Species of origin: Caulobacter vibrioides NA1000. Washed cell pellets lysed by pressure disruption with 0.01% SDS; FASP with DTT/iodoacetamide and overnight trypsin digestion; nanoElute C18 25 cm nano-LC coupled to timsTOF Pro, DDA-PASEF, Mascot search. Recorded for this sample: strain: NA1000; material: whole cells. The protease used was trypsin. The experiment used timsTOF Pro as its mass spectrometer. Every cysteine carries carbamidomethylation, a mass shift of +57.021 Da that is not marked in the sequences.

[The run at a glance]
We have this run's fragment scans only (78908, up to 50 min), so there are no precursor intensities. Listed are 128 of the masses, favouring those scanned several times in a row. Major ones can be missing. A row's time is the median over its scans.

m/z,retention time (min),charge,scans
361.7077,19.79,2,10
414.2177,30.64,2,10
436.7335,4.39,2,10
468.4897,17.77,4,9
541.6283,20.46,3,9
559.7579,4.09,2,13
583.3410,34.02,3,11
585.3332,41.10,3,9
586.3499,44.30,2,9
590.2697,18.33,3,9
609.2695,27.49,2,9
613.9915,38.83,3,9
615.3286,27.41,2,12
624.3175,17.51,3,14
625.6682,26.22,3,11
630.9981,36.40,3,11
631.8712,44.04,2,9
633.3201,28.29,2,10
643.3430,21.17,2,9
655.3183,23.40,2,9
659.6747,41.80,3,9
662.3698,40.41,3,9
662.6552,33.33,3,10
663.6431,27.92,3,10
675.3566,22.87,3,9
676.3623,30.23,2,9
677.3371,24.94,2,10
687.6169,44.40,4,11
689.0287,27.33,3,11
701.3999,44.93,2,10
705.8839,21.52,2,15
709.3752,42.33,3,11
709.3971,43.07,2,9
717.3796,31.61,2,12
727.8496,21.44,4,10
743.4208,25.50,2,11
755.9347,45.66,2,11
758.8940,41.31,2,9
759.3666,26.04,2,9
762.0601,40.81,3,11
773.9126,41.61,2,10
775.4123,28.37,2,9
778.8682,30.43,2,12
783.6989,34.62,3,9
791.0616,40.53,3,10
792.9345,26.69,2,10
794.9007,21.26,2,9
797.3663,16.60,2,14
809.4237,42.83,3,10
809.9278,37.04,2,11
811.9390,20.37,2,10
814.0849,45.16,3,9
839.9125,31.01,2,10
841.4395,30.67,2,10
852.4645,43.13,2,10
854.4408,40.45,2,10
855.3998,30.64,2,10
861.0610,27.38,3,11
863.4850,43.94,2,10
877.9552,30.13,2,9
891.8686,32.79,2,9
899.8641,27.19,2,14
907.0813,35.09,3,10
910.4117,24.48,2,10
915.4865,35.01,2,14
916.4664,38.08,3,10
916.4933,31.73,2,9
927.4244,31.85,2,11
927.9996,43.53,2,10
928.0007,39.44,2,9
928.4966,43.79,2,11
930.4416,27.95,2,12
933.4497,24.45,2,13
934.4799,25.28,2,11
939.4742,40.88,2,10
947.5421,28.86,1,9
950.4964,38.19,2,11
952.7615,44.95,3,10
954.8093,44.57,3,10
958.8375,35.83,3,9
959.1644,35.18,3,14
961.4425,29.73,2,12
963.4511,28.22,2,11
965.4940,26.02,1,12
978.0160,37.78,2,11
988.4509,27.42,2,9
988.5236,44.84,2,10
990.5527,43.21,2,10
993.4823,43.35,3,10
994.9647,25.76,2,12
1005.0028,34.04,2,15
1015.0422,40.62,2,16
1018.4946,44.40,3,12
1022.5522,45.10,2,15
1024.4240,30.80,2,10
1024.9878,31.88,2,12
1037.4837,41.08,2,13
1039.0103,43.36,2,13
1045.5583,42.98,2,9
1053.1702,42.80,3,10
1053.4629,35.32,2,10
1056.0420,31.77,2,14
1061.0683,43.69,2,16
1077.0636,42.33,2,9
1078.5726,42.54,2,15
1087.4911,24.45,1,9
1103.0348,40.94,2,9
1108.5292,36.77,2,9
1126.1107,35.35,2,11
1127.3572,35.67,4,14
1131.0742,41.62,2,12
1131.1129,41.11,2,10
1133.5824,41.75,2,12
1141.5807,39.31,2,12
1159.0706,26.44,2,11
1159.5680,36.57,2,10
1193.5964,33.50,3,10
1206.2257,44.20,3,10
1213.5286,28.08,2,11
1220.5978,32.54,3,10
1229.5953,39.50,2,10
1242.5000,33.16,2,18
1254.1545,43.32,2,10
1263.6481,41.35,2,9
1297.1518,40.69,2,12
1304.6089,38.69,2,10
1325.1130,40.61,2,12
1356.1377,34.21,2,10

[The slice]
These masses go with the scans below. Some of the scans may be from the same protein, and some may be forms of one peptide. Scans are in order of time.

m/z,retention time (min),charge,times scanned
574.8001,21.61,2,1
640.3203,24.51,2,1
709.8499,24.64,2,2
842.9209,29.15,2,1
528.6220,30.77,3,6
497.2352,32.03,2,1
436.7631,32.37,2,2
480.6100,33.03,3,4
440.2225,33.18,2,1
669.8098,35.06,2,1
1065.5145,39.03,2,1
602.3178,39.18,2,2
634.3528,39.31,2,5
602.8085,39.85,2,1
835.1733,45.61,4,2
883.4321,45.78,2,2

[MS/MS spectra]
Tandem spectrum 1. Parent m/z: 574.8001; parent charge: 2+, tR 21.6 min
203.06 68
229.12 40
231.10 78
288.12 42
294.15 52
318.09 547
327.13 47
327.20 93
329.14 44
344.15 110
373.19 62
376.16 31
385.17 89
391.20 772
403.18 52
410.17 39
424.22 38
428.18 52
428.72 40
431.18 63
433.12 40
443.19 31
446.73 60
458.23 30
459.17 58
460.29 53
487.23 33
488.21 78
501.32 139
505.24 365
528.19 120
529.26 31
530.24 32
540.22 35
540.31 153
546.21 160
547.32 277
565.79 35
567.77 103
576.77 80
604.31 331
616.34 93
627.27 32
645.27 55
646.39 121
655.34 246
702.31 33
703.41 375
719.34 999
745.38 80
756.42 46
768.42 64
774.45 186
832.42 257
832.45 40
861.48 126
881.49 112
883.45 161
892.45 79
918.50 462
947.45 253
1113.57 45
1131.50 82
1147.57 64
Suggested sequence: TEGSAGVSATLR
Estimated confidence: 99%
Peak assignments:
203.06 68 unknown
229.12 40 unknown
231.10 78 b2
288.12 42 b3
294.15 52 unknown
318.09 547 unknown
327.13 47 unknown
327.20 93 unknown
329.14 44 unknown
344.15 110 unknown
373.19 62 unknown
376.16 31 unknown
385.17 89 unknown
391.20 772 unknown
403.18 52 unknown
410.17 39 unknown
424.22 38 unknown
428.18 52 b5-H2O
428.72 40 unknown
431.18 63 unknown
433.12 40 unknown
443.19 31 unknown
446.73 60 unknown
458.23 30 unknown
459.17 58 unknown
460.29 53 y4
487.23 33 unknown
488.21 78 unknown
501.32 139 unknown
505.24 365 unknown
528.19 120 unknown
529.26 31 unknown
530.24 32 unknown
540.22 35 unknown
540.31 153 unknown
546.21 160 unknown
547.32 277 y5
565.79 35 precursor-H2O++
567.77 103 unknown
576.77 80 unknown
604.31 331 unknown
616.34 93 unknown
627.27 32 unknown
645.27 55 unknown
646.39 121 y6
655.34 246 unknown
702.31 33 unknown
703.41 375 y7
719.34 999 unknown
745.38 80 unknown
756.42 46 unknown
768.42 64 unknown
774.45 186 y8
832.42 257 unknown
832.45 40 unknown
861.48 126 y9
881.49 112 unknown
883.45 161 unknown
892.45 79 unknown
918.50 462 y10
947.45 253 unknown
1113.57 45 unknown
1131.50 82 unknown
1147.57 64 unknown
Probable second peptide in the scan: SDDLDVNPM[Oxidation]K, charge 2, m/z 575.26; its peaks: b2 203.06, y2 294.15, b3 318.09, y3 391.20, b4 431.18, y4 505.24, b5 546.21, y5 604.31, b6 645.27, y6 719.34, y7 832.42, y8 947.45

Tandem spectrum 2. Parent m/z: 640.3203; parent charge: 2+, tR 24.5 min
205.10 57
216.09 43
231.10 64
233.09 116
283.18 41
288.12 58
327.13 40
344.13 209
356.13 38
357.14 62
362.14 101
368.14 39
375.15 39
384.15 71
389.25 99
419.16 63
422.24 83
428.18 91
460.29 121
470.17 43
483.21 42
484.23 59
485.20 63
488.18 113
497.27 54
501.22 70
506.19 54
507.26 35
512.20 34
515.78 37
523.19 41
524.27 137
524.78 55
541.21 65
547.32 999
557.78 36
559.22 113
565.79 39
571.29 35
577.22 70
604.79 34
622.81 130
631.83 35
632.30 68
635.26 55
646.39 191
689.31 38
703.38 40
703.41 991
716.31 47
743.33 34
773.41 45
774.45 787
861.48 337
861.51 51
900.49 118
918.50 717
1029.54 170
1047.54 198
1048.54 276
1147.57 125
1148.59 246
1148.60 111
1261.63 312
Relative to scan 1, this peptide measures about 131.04 Da heavier. Shared peaks include that scan's y4, y5, y6, y7, y8, y9 and y10. Moved by the same mass: that scan's b2 to 362.14 (b3 here), b3 to 419.16 (b4 here).
Suggested sequence: MTEGSAGVSATLR
Estimated confidence: 99%
Peak assignments:
205.10 57 a2
216.09 43 unknown
231.10 64 int TE
233.09 116 b2
283.18 41 unknown
288.12 58 int TEG
327.13 40 unknown
344.13 209 b3-H2O
356.13 38 unknown
357.14 62 unknown
362.14 101 b3
368.14 39 unknown
375.15 39 int TEGS
384.15 71 unknown
389.25 99 y3
419.16 63 b4
422.24 83 y9-H2O++
428.18 91 unknown
460.29 121 y4
470.17 43 unknown
483.21 42 unknown
484.23 59 unknown
485.20 63 unknown
488.18 113 b5-H2O
497.27 54 unknown
501.22 70 unknown
506.19 54 b5
507.26 35 unknown
512.20 34 unknown
515.78 37 unknown
523.19 41 unknown
524.27 137 y11++
524.78 55 unknown
541.21 65 unknown
547.32 999 y5
557.78 36 unknown
559.22 113 b6-H2O
565.79 39 y12-H2O++
571.29 35 unknown
577.22 70 b6
604.79 34 unknown
622.81 130 unknown
631.83 35 unknown
632.30 68 unknown
635.26 55 unknown
646.39 191 y6
689.31 38 unknown
703.38 40 unknown
703.41 991 y7
716.31 47 unknown
743.33 34 unknown
773.41 45 unknown
774.45 787 y8
861.48 337 y9
861.51 51 unknown
900.49 118 y10-H2O
918.50 717 y10
1029.54 170 y11-H2O
1047.54 198 y11
1048.54 276 unknown
1147.57 125 unknown
1148.59 246 y12
1148.60 111 unknown
1261.63 312 unknown

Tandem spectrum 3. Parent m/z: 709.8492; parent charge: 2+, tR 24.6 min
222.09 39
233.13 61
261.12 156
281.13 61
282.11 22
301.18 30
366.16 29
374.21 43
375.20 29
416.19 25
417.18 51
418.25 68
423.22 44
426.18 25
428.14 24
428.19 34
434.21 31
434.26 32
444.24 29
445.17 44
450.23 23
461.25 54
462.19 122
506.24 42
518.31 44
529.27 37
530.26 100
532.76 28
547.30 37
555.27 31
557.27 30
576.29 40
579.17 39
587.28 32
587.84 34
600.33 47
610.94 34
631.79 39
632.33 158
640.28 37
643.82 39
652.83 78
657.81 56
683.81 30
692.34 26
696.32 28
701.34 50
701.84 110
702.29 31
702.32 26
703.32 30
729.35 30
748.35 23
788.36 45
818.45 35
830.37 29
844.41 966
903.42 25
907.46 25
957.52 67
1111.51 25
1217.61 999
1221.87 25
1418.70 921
Suggested sequence: NSPYLPDDVKDR
Estimated confidence: 99%
Peak assignments:
222.09 39 unknown
233.13 61 int PY-CO
261.12 156 int PY
281.13 61 b3-H2O
282.11 22 b3-NH3
301.18 30 unknown
366.16 29 unknown
374.21 43 int PYL
375.20 29 unknown
416.19 25 unknown
417.18 51 unknown
418.25 68 y3
423.22 44 unknown
426.18 25 unknown
428.14 24 unknown
428.19 34 unknown
434.21 31 unknown
434.26 32 unknown
444.24 29 unknown
445.17 44 b4-NH3
450.23 23 unknown
461.25 54 unknown
462.19 122 b4
506.24 42 unknown
518.31 44 unknown
529.27 37 unknown
530.26 100 unknown
532.76 28 unknown
547.30 37 unknown
555.27 31 int PDDVK
557.27 30 b5-H2O
576.29 40 unknown
579.17 39 unknown
587.28 32 unknown
587.84 34 unknown
600.33 47 unknown
610.94 34 unknown
631.79 39 unknown
632.33 158 y5
640.28 37 unknown
643.82 39 y11-H2O++
652.83 78 y11++
657.81 56 unknown
683.81 30 unknown
692.34 26 unknown
696.32 28 unknown
701.34 50 precursor-NH3++
701.84 110 unknown
702.29 31 unknown
702.32 26 unknown
703.32 30 unknown
729.35 30 y6-H2O
748.35 23 unknown
788.36 45 unknown
818.45 35 unknown
830.37 29 unknown
844.41 966 y7
903.42 25 unknown
907.46 25 unknown
957.52 67 y8
1111.51 25 unknown
1217.61 999 y10
1221.87 25 unknown
1418.70 921 precursor

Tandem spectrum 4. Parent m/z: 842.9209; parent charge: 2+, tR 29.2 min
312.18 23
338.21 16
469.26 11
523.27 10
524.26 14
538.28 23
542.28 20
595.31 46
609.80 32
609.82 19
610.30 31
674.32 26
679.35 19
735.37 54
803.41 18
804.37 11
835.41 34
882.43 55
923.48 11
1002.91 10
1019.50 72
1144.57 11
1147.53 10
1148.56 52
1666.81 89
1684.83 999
Suggested sequence: [Gln->pyro-Glu]-QLLEAGAHFGHQTHR
Estimated confidence: 99%
Peak assignments:
312.18 23 y2
338.21 16 b3
469.26 11 unknown
523.27 10 y4-H2O
524.26 14 y4-NH3
538.28 23 b5
542.28 20 unknown
595.31 46 b6
609.80 32 y11++
609.82 19 unknown
610.30 31 unknown
674.32 26 y12++
679.35 19 unknown
735.37 54 y6
803.41 18 b8
804.37 11 unknown
835.41 34 unknown
882.43 55 y7
923.48 11 unknown
1002.91 10 unknown
1019.50 72 y8
1144.57 11 b11
1147.53 10 unknown
1148.56 52 unknown
1666.81 89 unknown
1684.83 999 precursor

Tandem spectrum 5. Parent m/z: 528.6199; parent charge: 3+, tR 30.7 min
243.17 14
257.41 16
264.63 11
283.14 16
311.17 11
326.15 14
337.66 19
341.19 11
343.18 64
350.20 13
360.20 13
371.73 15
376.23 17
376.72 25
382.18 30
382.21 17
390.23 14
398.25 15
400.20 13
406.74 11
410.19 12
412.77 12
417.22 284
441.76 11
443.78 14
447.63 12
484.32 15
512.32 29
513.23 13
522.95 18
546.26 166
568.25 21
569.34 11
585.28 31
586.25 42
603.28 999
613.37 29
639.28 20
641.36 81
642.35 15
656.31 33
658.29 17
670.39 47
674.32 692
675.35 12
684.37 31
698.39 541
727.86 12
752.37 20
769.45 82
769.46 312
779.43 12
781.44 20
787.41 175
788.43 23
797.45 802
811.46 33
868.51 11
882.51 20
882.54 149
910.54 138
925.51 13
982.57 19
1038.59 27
Suggested sequence: LRELEGVLAGEGQGR
Estimated confidence: 99%
Peak assignments:
243.17 14 unknown
257.41 16 unknown
264.63 11 y5-H2O++
283.14 16 unknown
311.17 11 unknown
326.15 14 unknown
337.66 19 y7++
341.19 11 unknown
343.18 64 y3-NH3
350.20 13 unknown
360.20 13 y3
371.73 15 unknown
376.23 17 unknown
376.72 25 unknown
382.18 30 unknown
382.21 17 b3-NH3
390.23 14 b7-H2O++
398.25 15 unknown
400.20 13 y4-NH3
406.74 11 unknown
410.19 12 unknown
412.77 12 unknown
417.22 284 y4
441.76 11 unknown
443.78 14 unknown
447.63 12 unknown
484.32 15 a4
512.32 29 b4
513.23 13 unknown
522.95 18 precursor-NH3+++
546.26 166 y5
568.25 21 unknown
569.34 11 unknown
585.28 31 y6-H2O
586.25 42 y6-NH3
603.28 999 y6
613.37 29 unknown
639.28 20 unknown
641.36 81 b5
642.35 15 unknown
656.31 33 y7-H2O
658.29 17 unknown
670.39 47 a6
674.32 692 y7
675.35 12 unknown
684.37 31 unknown
698.39 541 b6
727.86 12 unknown
752.37 20 unknown
769.45 82 unknown
769.46 312 a7
779.43 12 b7-H2O
781.44 20 unknown
787.41 175 y8
788.43 23 unknown
797.45 802 b7
811.46 33 unknown
868.51 11 unknown
882.51 20 unknown
882.54 149 a8
910.54 138 b8
925.51 13 unknown
982.57 19 unknown
1038.59 27 b10

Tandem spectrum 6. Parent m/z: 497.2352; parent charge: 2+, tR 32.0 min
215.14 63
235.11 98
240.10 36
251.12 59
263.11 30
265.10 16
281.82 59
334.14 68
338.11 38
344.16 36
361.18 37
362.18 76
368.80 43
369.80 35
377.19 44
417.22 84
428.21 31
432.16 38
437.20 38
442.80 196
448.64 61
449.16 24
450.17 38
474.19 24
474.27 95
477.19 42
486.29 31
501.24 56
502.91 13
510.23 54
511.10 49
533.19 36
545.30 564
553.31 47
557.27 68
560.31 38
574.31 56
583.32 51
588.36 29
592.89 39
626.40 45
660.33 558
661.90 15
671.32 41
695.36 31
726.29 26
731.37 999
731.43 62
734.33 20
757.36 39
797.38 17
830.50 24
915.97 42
Suggested sequence: DFADAIEGR
Estimated confidence: 95%
Other possibilities: DFADAVEAR 5%
More than one sequence is compatible with the scan.
Peak assignments, taking the likeliest candidate:
215.14 63 unknown
235.11 98 a2
240.10 36 unknown
251.12 59 unknown
263.11 30 b2
265.10 16 unknown
281.82 59 unknown
334.14 68 b3
338.11 38 unknown
344.16 36 y3-NH3
361.18 37 y3
362.18 76 unknown
368.80 43 unknown
369.80 35 unknown
377.19 44 unknown
417.22 84 unknown
428.21 31 unknown
432.16 38 unknown
437.20 38 unknown
442.80 196 unknown
448.64 61 unknown
449.16 24 b4
450.17 38 unknown
474.19 24 unknown
474.27 95 y4
477.19 42 unknown
486.29 31 unknown
501.24 56 unknown
502.91 13 unknown
510.23 54 unknown
511.10 49 unknown
533.19 36 unknown
545.30 564 y5
553.31 47 unknown
557.27 68 unknown
560.31 38 unknown
574.31 56 unknown
583.32 51 unknown
588.36 29 unknown
592.89 39 unknown
626.40 45 unknown
660.33 558 y6
661.90 15 unknown
671.32 41 unknown
695.36 31 unknown
726.29 26 unknown
731.37 999 y7
731.43 62 unknown
734.33 20 unknown
757.36 39 unknown
797.38 17 unknown
830.50 24 unknown
915.97 42 unknown

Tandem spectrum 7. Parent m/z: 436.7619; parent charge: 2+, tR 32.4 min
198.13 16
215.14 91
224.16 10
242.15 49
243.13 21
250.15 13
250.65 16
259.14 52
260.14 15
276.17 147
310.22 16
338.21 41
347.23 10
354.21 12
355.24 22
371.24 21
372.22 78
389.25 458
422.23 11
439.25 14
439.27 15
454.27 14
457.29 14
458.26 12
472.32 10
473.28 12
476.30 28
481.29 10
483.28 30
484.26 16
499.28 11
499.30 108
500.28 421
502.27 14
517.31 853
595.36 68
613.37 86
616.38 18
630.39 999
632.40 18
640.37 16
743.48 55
Suggested sequence: ELLQLTR
Estimated confidence: 99%
Peak assignments:
198.13 16 unknown
215.14 91 a2
224.16 10 unknown
242.15 49 int LQ
243.13 21 b2
250.15 13 y4-H2O++
250.65 16 unknown
259.14 52 y2-NH3
260.14 15 unknown
276.17 147 y2
310.22 16 unknown
338.21 41 b3-H2O
347.23 10 unknown
354.21 12 unknown
355.24 22 int LLQ
371.24 21 y3-H2O
372.22 78 y3-NH3
389.25 458 y3
422.23 11 unknown
439.25 14 unknown
439.27 15 unknown
454.27 14 unknown
457.29 14 unknown
458.26 12 unknown
472.32 10 unknown
473.28 12 unknown
476.30 28 unknown
481.29 10 unknown
483.28 30 unknown
484.26 16 unknown
499.28 11 unknown
499.30 108 y4-H2O
500.28 421 y4-NH3
502.27 14 unknown
517.31 853 y4
595.36 68 unknown
613.37 86 y5-NH3
616.38 18 unknown
630.39 999 y5
632.40 18 unknown
640.37 16 unknown
743.48 55 y6

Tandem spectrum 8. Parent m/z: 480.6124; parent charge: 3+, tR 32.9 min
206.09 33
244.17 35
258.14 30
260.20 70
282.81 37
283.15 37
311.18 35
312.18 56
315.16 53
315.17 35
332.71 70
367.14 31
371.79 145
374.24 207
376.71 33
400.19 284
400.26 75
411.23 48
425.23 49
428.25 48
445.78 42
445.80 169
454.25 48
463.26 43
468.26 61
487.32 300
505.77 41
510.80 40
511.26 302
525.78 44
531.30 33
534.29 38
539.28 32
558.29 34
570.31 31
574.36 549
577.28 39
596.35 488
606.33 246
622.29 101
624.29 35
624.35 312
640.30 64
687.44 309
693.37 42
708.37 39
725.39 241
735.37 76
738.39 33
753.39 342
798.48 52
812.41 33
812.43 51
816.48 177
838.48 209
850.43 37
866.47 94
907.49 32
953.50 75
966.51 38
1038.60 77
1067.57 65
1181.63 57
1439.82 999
Suggested sequence: [Glu->pyro-Glu]-ERDKLELSLGGIK
Estimated confidence: 35%
Peak assignments:
206.09 33 unknown
244.17 35 y5++
258.14 30 int SLG
260.20 70 y2
282.81 37 unknown
283.15 37 unknown
311.18 35 unknown
312.18 56 unknown
315.16 53 int SLGG
315.17 35 unknown
332.71 70 unknown
367.14 31 unknown
371.79 145 unknown
374.24 207 y4
376.71 33 unknown
400.19 284 unknown
400.26 75 unknown
411.23 48 unknown
425.23 49 b7-NH3++
428.25 48 unknown
445.78 42 unknown
445.80 169 unknown
454.25 48 unknown
463.26 43 unknown
468.26 61 b8-H2O++
487.32 300 y5
505.77 41 unknown
510.80 40 unknown
511.26 302 b4
525.78 44 unknown
531.30 33 unknown
534.29 38 unknown
539.28 32 unknown
558.29 34 unknown
570.31 31 unknown
574.36 549 y6
577.28 39 unknown
596.35 488 a5
606.33 246 b5-H2O
622.29 101 unknown
624.29 35 unknown
624.35 312 b5
640.30 64 unknown
687.44 309 y7
693.37 42 unknown
708.37 39 unknown
725.39 241 a6
735.37 76 unknown
738.39 33 unknown
753.39 342 b6
798.48 52 unknown
812.41 33 unknown
812.43 51 unknown
816.48 177 y8
838.48 209 a7
850.43 37 unknown
866.47 94 b7
907.49 32 unknown
953.50 75 b8
966.51 38 unknown
1038.60 77 unknown
1067.57 65 unknown
1181.63 57 unknown
1439.82 999 precursor

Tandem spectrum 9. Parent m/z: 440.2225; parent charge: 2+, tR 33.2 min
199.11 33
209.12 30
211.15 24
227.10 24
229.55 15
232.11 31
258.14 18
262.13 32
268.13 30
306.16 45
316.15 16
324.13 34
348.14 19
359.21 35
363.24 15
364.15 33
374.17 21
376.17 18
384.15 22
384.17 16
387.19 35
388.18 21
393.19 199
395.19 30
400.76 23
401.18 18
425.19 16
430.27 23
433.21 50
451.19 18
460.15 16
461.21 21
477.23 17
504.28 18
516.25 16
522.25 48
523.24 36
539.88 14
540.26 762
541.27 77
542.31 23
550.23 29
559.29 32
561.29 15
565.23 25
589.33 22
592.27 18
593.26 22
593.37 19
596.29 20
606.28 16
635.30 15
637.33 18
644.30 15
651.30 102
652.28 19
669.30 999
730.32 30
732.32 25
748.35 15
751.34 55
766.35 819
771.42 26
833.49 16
Suggested sequence: LPEFSMR
Estimated confidence: 99%
Peak assignments:
199.11 33 int PE-CO
209.12 30 unknown
211.15 24 unknown
227.10 24 int PE
229.55 15 unknown
232.11 31 unknown
258.14 18 unknown
262.13 32 unknown
268.13 30 unknown
306.16 45 y2
316.15 16 unknown
324.13 34 unknown
348.14 19 unknown
359.21 35 unknown
363.24 15 unknown
364.15 33 int EFS
374.17 21 unknown
376.17 18 y3-NH3
384.15 22 unknown
384.17 16 unknown
387.19 35 unknown
388.18 21 unknown
393.19 199 y3
395.19 30 unknown
400.76 23 unknown
401.18 18 unknown
425.19 16 unknown
430.27 23 unknown
433.21 50 unknown
451.19 18 unknown
460.15 16 unknown
461.21 21 unknown
477.23 17 unknown
504.28 18 unknown
516.25 16 unknown
522.25 48 y4-H2O
523.24 36 unknown
539.88 14 unknown
540.26 762 y4
541.27 77 unknown
542.31 23 unknown
550.23 29 unknown
559.29 32 unknown
561.29 15 unknown
565.23 25 unknown
589.33 22 unknown
592.27 18 unknown
593.26 22 unknown
593.37 19 unknown
596.29 20 unknown
606.28 16 unknown
635.30 15 unknown
637.33 18 unknown
644.30 15 unknown
651.30 102 y5-H2O
652.28 19 y5-NH3
669.30 999 y5
730.32 30 unknown
732.32 25 unknown
748.35 15 y6-H2O
751.34 55 unknown
766.35 819 y6
771.42 26 unknown
833.49 16 unknown

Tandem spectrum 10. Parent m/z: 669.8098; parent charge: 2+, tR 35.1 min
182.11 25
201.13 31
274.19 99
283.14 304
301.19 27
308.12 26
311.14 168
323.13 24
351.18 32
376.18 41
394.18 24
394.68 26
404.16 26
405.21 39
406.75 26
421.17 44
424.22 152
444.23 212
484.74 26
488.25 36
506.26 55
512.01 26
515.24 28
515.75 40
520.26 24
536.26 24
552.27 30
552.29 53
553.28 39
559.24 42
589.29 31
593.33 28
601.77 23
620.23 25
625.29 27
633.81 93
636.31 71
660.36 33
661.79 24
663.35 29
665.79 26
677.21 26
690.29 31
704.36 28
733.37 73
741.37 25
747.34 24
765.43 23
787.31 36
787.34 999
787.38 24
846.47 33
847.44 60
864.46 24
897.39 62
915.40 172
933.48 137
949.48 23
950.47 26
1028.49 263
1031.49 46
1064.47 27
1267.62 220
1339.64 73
Suggested sequence: FYLQPMDGPDR
Estimated confidence: 99%
Peak assignments:
182.11 25 unknown
201.13 31 unknown
274.19 99 unknown
283.14 304 a2
301.19 27 unknown
308.12 26 unknown
311.14 168 b2
323.13 24 unknown
351.18 32 unknown
376.18 41 unknown
394.18 24 y7++
394.68 26 unknown
404.16 26 unknown
405.21 39 int YLQ
406.75 26 unknown
421.17 44 unknown
424.22 152 b3
444.23 212 y4
484.74 26 unknown
488.25 36 unknown
506.26 55 unknown
512.01 26 unknown
515.24 28 unknown
515.75 40 unknown
520.26 24 unknown
536.26 24 unknown
552.27 30 unknown
552.29 53 b4
553.28 39 unknown
559.24 42 y5
589.29 31 unknown
593.33 28 unknown
601.77 23 unknown
620.23 25 unknown
625.29 27 unknown
633.81 93 unknown
636.31 71 unknown
660.36 33 unknown
661.79 24 unknown
663.35 29 unknown
665.79 26 unknown
677.21 26 unknown
690.29 31 y6
704.36 28 unknown
733.37 73 unknown
741.37 25 unknown
747.34 24 unknown
765.43 23 unknown
787.31 36 unknown
787.34 999 y7
787.38 24 unknown
846.47 33 unknown
847.44 60 unknown
864.46 24 unknown
897.39 62 y8-H2O
915.40 172 y8
933.48 137 unknown
949.48 23 unknown
950.47 26 unknown
1028.49 263 y9
1031.49 46 unknown
1064.47 27 unknown
1267.62 220 unknown
1339.64 73 unknown

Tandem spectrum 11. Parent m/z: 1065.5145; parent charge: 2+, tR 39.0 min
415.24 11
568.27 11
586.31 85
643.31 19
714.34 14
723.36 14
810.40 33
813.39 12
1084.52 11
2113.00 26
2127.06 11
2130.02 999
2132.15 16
Suggested sequence: DANTQLAVAYCLSHPQWR
Estimated confidence: 90%
Peak assignments:
415.24 11 unknown
568.27 11 unknown
586.31 85 y4
643.31 19 b6
714.34 14 b7
723.36 14 y5
810.40 33 y6
813.39 12 unknown
1084.52 11 unknown
2113.00 26 unknown
2127.06 11 unknown
2130.02 999 precursor
2132.15 16 unknown

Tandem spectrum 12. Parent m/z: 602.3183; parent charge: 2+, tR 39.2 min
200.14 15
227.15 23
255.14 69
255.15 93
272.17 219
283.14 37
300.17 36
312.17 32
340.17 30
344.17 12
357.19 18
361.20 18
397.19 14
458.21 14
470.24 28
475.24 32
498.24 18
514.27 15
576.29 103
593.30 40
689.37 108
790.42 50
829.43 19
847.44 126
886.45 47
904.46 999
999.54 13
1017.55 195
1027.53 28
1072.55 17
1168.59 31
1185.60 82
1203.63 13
Suggested sequence: WLGGTLTNWR
Estimated confidence: 99%
Peak assignments:
200.14 15 unknown
227.15 23 unknown
255.14 69 unknown
255.15 93 unknown
272.17 219 a2
283.14 37 unknown
300.17 36 b2
312.17 32 unknown
340.17 30 unknown
344.17 12 y2-NH3
357.19 18 b3
361.20 18 y2
397.19 14 unknown
458.21 14 y3-NH3
470.24 28 unknown
475.24 32 y3
498.24 18 unknown
514.27 15 unknown
576.29 103 y4
593.30 40 unknown
689.37 108 y5
790.42 50 y6
829.43 19 y7-H2O
847.44 126 y7
886.45 47 y8-H2O
904.46 999 y8
999.54 13 y9-H2O
1017.55 195 y9
1027.53 28 unknown
1072.55 17 unknown
1168.59 31 unknown
1185.60 82 unknown
1203.63 13 precursor

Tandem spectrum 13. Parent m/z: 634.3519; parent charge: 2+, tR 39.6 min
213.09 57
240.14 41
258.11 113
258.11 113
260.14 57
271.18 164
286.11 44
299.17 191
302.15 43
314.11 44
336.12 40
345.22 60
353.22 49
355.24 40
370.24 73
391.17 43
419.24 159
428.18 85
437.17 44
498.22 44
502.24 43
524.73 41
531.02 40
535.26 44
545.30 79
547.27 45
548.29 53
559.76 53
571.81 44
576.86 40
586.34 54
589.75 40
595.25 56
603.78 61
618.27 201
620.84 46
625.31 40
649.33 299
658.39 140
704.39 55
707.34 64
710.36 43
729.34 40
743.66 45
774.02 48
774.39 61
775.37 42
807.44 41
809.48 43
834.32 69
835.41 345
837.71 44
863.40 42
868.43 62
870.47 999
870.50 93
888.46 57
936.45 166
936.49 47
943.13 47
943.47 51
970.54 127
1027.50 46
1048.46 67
Suggested sequence: AGGLVPDIAEGLR
Estimated confidence: 90%
Peak assignments:
213.09 57 unknown
240.14 41 unknown
258.11 113 int AEG
258.11 113 unknown
260.14 57 unknown
271.18 164 y2-NH3
286.11 44 unknown
299.17 191 b4
302.15 43 unknown
314.11 44 unknown
336.12 40 unknown
345.22 60 y3
353.22 49 unknown
355.24 40 unknown
370.24 73 unknown
391.17 43 unknown
419.24 159 unknown
428.18 85 unknown
437.17 44 unknown
498.22 44 unknown
502.24 43 unknown
524.73 41 unknown
531.02 40 unknown
535.26 44 unknown
545.30 79 y5
547.27 45 unknown
548.29 53 unknown
559.76 53 unknown
571.81 44 unknown
576.86 40 unknown
586.34 54 unknown
589.75 40 unknown
595.25 56 unknown
603.78 61 unknown
618.27 201 unknown
620.84 46 unknown
625.31 40 unknown
649.33 299 unknown
658.39 140 y6
704.39 55 unknown
707.34 64 unknown
710.36 43 unknown
729.34 40 unknown
743.66 45 unknown
774.02 48 unknown
774.39 61 unknown
775.37 42 unknown
807.44 41 unknown
809.48 43 unknown
834.32 69 unknown
835.41 345 unknown
837.71 44 unknown
863.40 42 unknown
868.43 62 unknown
870.47 999 y8
870.50 93 unknown
888.46 57 unknown
936.45 166 unknown
936.49 47 unknown
943.13 47 unknown
943.47 51 unknown
970.54 127 unknown
1027.50 46 unknown
1048.46 67 unknown

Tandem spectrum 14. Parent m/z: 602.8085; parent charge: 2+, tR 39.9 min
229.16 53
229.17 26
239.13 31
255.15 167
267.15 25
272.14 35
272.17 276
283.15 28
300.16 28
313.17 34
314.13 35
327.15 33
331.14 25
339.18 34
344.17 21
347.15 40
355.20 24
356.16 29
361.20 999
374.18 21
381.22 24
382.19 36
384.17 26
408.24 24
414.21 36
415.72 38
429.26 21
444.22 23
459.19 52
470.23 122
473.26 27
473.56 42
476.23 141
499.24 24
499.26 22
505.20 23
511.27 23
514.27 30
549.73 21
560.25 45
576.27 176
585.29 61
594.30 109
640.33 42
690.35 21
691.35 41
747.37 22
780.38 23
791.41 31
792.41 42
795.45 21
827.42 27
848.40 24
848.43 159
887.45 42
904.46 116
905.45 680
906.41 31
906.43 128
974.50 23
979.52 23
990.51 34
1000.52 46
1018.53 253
Compared with scan 12, this peptide measures about 0.98 Da heavier. The peaks in common include that scan's y2. Shifted by that mass: scan 12's y3 to 476.23, y5 to 690.35, y6 to 791.41, y7 to 848.43, y8 to 905.45.
Suggested sequence: WLGGTLTN[Deamidated]WR
Estimated confidence: 99%
Peak assignments:
229.16 53 unknown
229.17 26 unknown
239.13 31 unknown
255.15 167 unknown
267.15 25 unknown
272.14 35 unknown
272.17 276 a2
283.15 28 unknown
300.16 28 unknown
313.17 34 unknown
314.13 35 unknown
327.15 33 unknown
331.14 25 unknown
339.18 34 b3-H2O
344.17 21 y2-NH3
347.15 40 unknown
355.20 24 unknown
356.16 29 unknown
361.20 999 y2
374.18 21 unknown
381.22 24 unknown
382.19 36 unknown
384.17 26 unknown
408.24 24 unknown
414.21 36 b4
415.72 38 y7-H2O++
429.26 21 unknown
444.22 23 y8-H2O++
459.19 52 y3-NH3
470.23 122 unknown
473.26 27 unknown
473.56 42 unknown
476.23 141 y3
499.24 24 unknown
499.26 22 unknown
505.20 23 unknown
511.27 23 unknown
514.27 30 unknown
549.73 21 unknown
560.25 45 y4-NH3
576.27 176 unknown
585.29 61 unknown
594.30 109 precursor-NH3++
640.33 42 unknown
690.35 21 y5
691.35 41 unknown
747.37 22 unknown
780.38 23 unknown
791.41 31 y6
792.41 42 unknown
795.45 21 unknown
827.42 27 unknown
848.40 24 unknown
848.43 159 y7
887.45 42 y8-H2O
904.46 116 unknown
905.45 680 y8
906.41 31 unknown
906.43 128 unknown
974.50 23 unknown
979.52 23 unknown
990.51 34 unknown
1000.52 46 y9-H2O
1018.53 253 y9

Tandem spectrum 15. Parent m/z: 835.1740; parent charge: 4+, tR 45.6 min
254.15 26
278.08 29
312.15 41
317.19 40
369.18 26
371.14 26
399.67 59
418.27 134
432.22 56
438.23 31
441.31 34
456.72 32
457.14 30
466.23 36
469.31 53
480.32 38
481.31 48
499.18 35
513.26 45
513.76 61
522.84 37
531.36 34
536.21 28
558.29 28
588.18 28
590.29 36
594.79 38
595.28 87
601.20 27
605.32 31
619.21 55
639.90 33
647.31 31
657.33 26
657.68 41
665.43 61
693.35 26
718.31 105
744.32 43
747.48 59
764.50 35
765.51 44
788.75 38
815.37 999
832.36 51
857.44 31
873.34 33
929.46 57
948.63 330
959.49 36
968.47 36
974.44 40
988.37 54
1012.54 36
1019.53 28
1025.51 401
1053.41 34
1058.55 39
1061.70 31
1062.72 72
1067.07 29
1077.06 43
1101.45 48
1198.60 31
Suggested sequence: KLNIPVVAILDTNCDPDGITYPIPGNDDAAR
Estimated confidence: 90%
Peak assignments:
254.15 26 unknown
278.08 29 unknown
312.15 41 unknown
317.19 40 y3
369.18 26 unknown
371.14 26 unknown
399.67 59 y8-NH3++
418.27 134 b8++
432.22 56 y4
438.23 31 unknown
441.31 34 a4
456.72 32 unknown
457.14 30 unknown
466.23 36 unknown
469.31 53 b4
480.32 38 int PVVAI
481.31 48 unknown
499.18 35 unknown
513.26 45 y10++
513.76 61 unknown
522.84 37 b10-NH3++
531.36 34 b10++
536.21 28 unknown
558.29 28 unknown
588.18 28 unknown
590.29 36 unknown
594.79 38 y11++
595.28 87 unknown
601.20 27 unknown
605.32 31 unknown
619.21 55 unknown
639.90 33 unknown
647.31 31 unknown
657.33 26 unknown
657.68 41 unknown
665.43 61 b6
693.35 26 y13-NH3++
718.31 105 y7
744.32 43 unknown
747.48 59 b7-NH3
764.50 35 b7
765.51 44 unknown
788.75 38 unknown
815.37 999 y8
832.36 51 unknown
857.44 31 unknown
873.34 33 unknown
929.46 57 unknown
948.63 330 b9
959.49 36 b18-H2O++
968.47 36 unknown
974.44 40 unknown
988.37 54 unknown
1012.54 36 unknown
1019.53 28 unknown
1025.51 401 y10
1053.41 34 unknown
1058.55 39 unknown
1061.70 31 b10
1062.72 72 unknown
1067.07 29 b20-NH3++
1077.06 43 unknown
1101.45 48 unknown
1198.60 31 unknown

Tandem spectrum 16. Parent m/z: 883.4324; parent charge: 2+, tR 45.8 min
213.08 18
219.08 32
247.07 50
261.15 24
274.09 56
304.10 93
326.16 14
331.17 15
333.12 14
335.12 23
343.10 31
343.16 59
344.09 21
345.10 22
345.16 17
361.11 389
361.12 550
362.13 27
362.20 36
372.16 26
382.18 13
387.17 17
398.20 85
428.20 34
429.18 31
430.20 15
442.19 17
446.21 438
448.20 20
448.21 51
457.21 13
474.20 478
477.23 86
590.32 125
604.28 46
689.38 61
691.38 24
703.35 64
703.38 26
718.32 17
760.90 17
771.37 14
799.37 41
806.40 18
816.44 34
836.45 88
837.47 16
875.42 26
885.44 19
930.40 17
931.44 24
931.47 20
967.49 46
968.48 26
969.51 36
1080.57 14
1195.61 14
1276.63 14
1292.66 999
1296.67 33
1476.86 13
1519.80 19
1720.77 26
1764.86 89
Suggested sequence: DMGGIPDIMFVIDTNK
Estimated confidence: 99%
Peak assignments:
213.08 18 unknown
219.08 32 a2
247.07 50 b2
261.15 24 y2
274.09 56 unknown
304.10 93 b3
326.16 14 unknown
331.17 15 unknown
333.12 14 a4
335.12 23 unknown
343.10 31 b4-H2O
343.16 59 unknown
344.09 21 unknown
345.10 22 unknown
345.16 17 unknown
361.11 389 unknown
361.12 550 b4
362.13 27 unknown
362.20 36 y3
372.16 26 unknown
382.18 13 unknown
387.17 17 unknown
398.20 85 unknown
428.20 34 unknown
429.18 31 unknown
430.20 15 unknown
442.19 17 unknown
446.21 438 a5
448.20 20 unknown
448.21 51 unknown
457.21 13 int PDIM
474.20 478 b5
477.23 86 y4
590.32 125 y5
604.28 46 int PDIMF
689.38 61 y6
691.38 24 unknown
703.35 64 int PDIMFV
703.38 26 y12++
718.32 17 unknown
760.90 17 unknown
771.37 14 a8
799.37 41 b8
806.40 18 unknown
816.44 34 unknown
836.45 88 y7
837.47 16 unknown
875.42 26 unknown
885.44 19 unknown
930.40 17 b9
931.44 24 unknown
931.47 20 unknown
967.49 46 y8
968.48 26 unknown
969.51 36 unknown
1080.57 14 y9
1195.61 14 y10
1276.63 14 unknown
1292.66 999 y11
1296.67 33 unknown
1476.86 13 unknown
1519.80 19 y14
1720.77 26 unknown
1764.86 89 unknown

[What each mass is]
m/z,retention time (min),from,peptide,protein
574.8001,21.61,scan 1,TEGSAGVSATLR,Conserved transmembrane protein (A0A0H3CCQ7)
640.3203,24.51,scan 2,MTEGSAGVSATLR,Conserved transmembrane protein (A0A0H3CCQ7)
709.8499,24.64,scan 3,NSPYLPDDVKDR,arfB
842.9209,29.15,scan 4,[Gln->pyro-Glu]-QLLEAGAHFGHQTHR,rpsB
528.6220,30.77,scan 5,LRELEGVLAGEGQGR,rpsB
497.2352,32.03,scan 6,DFADAIEGR,NAD-dependent oxidoreductase (A0A0H3C8L5)
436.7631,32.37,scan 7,ELLQLTR,rpsB
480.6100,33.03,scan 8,[Glu->pyro-Glu]-ERDKLELSLGGIK (only a guess),"rpsB, if the peptide is right"
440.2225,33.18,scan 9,LPEFSMR,rpsB
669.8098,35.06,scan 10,FYLQPMDGPDR,queE
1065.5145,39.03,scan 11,DANTQLAVAYCLSHPQWR,queE
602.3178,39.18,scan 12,WLGGTLTNWR,rpsB
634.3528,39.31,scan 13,AGGLVPDIAEGLR,NAD-dependent oxidoreductase (A0A0H3C8L5)
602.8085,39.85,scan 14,WLGGTLTN[Deamidated]WR,rpsB
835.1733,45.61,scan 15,KLNIPVVAILDTNCDPDGITYPIPGNDDAAR,rpsB
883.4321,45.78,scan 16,DMGGIPDIMFVIDTNK,rpsB

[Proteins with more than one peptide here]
- Scans 1 and 2: 2 peptides of Conserved transmembrane protein (CCNA_02679, A0A0H3CCQ7). These scans cover residues 1-13 of its 250 residues.
- Scans 4, 5, 7, 9, 12, 14, 15 and 16: 7 peptides of Small ribosomal subunit protein uS2 (rpsB, B8GWS3). These scans cover residues 3-24, 98-107, 116-130, 134-140, 154-169 and 179-209 of its 268 residues. Scan 8 may belong here too.
- Scans 6 and 13: 2 peptides of NAD-dependent oxidoreductase (CCNA_01702, A0A0H3C8L5). These scans cover residues 330-351 of its 376 residues.
- Scans 10 and 11: 2 peptides of 7-carboxy-7-deazaguanine synthase (queE, Q9A3P3). These scans cover residues 170-198 of its 210 residues.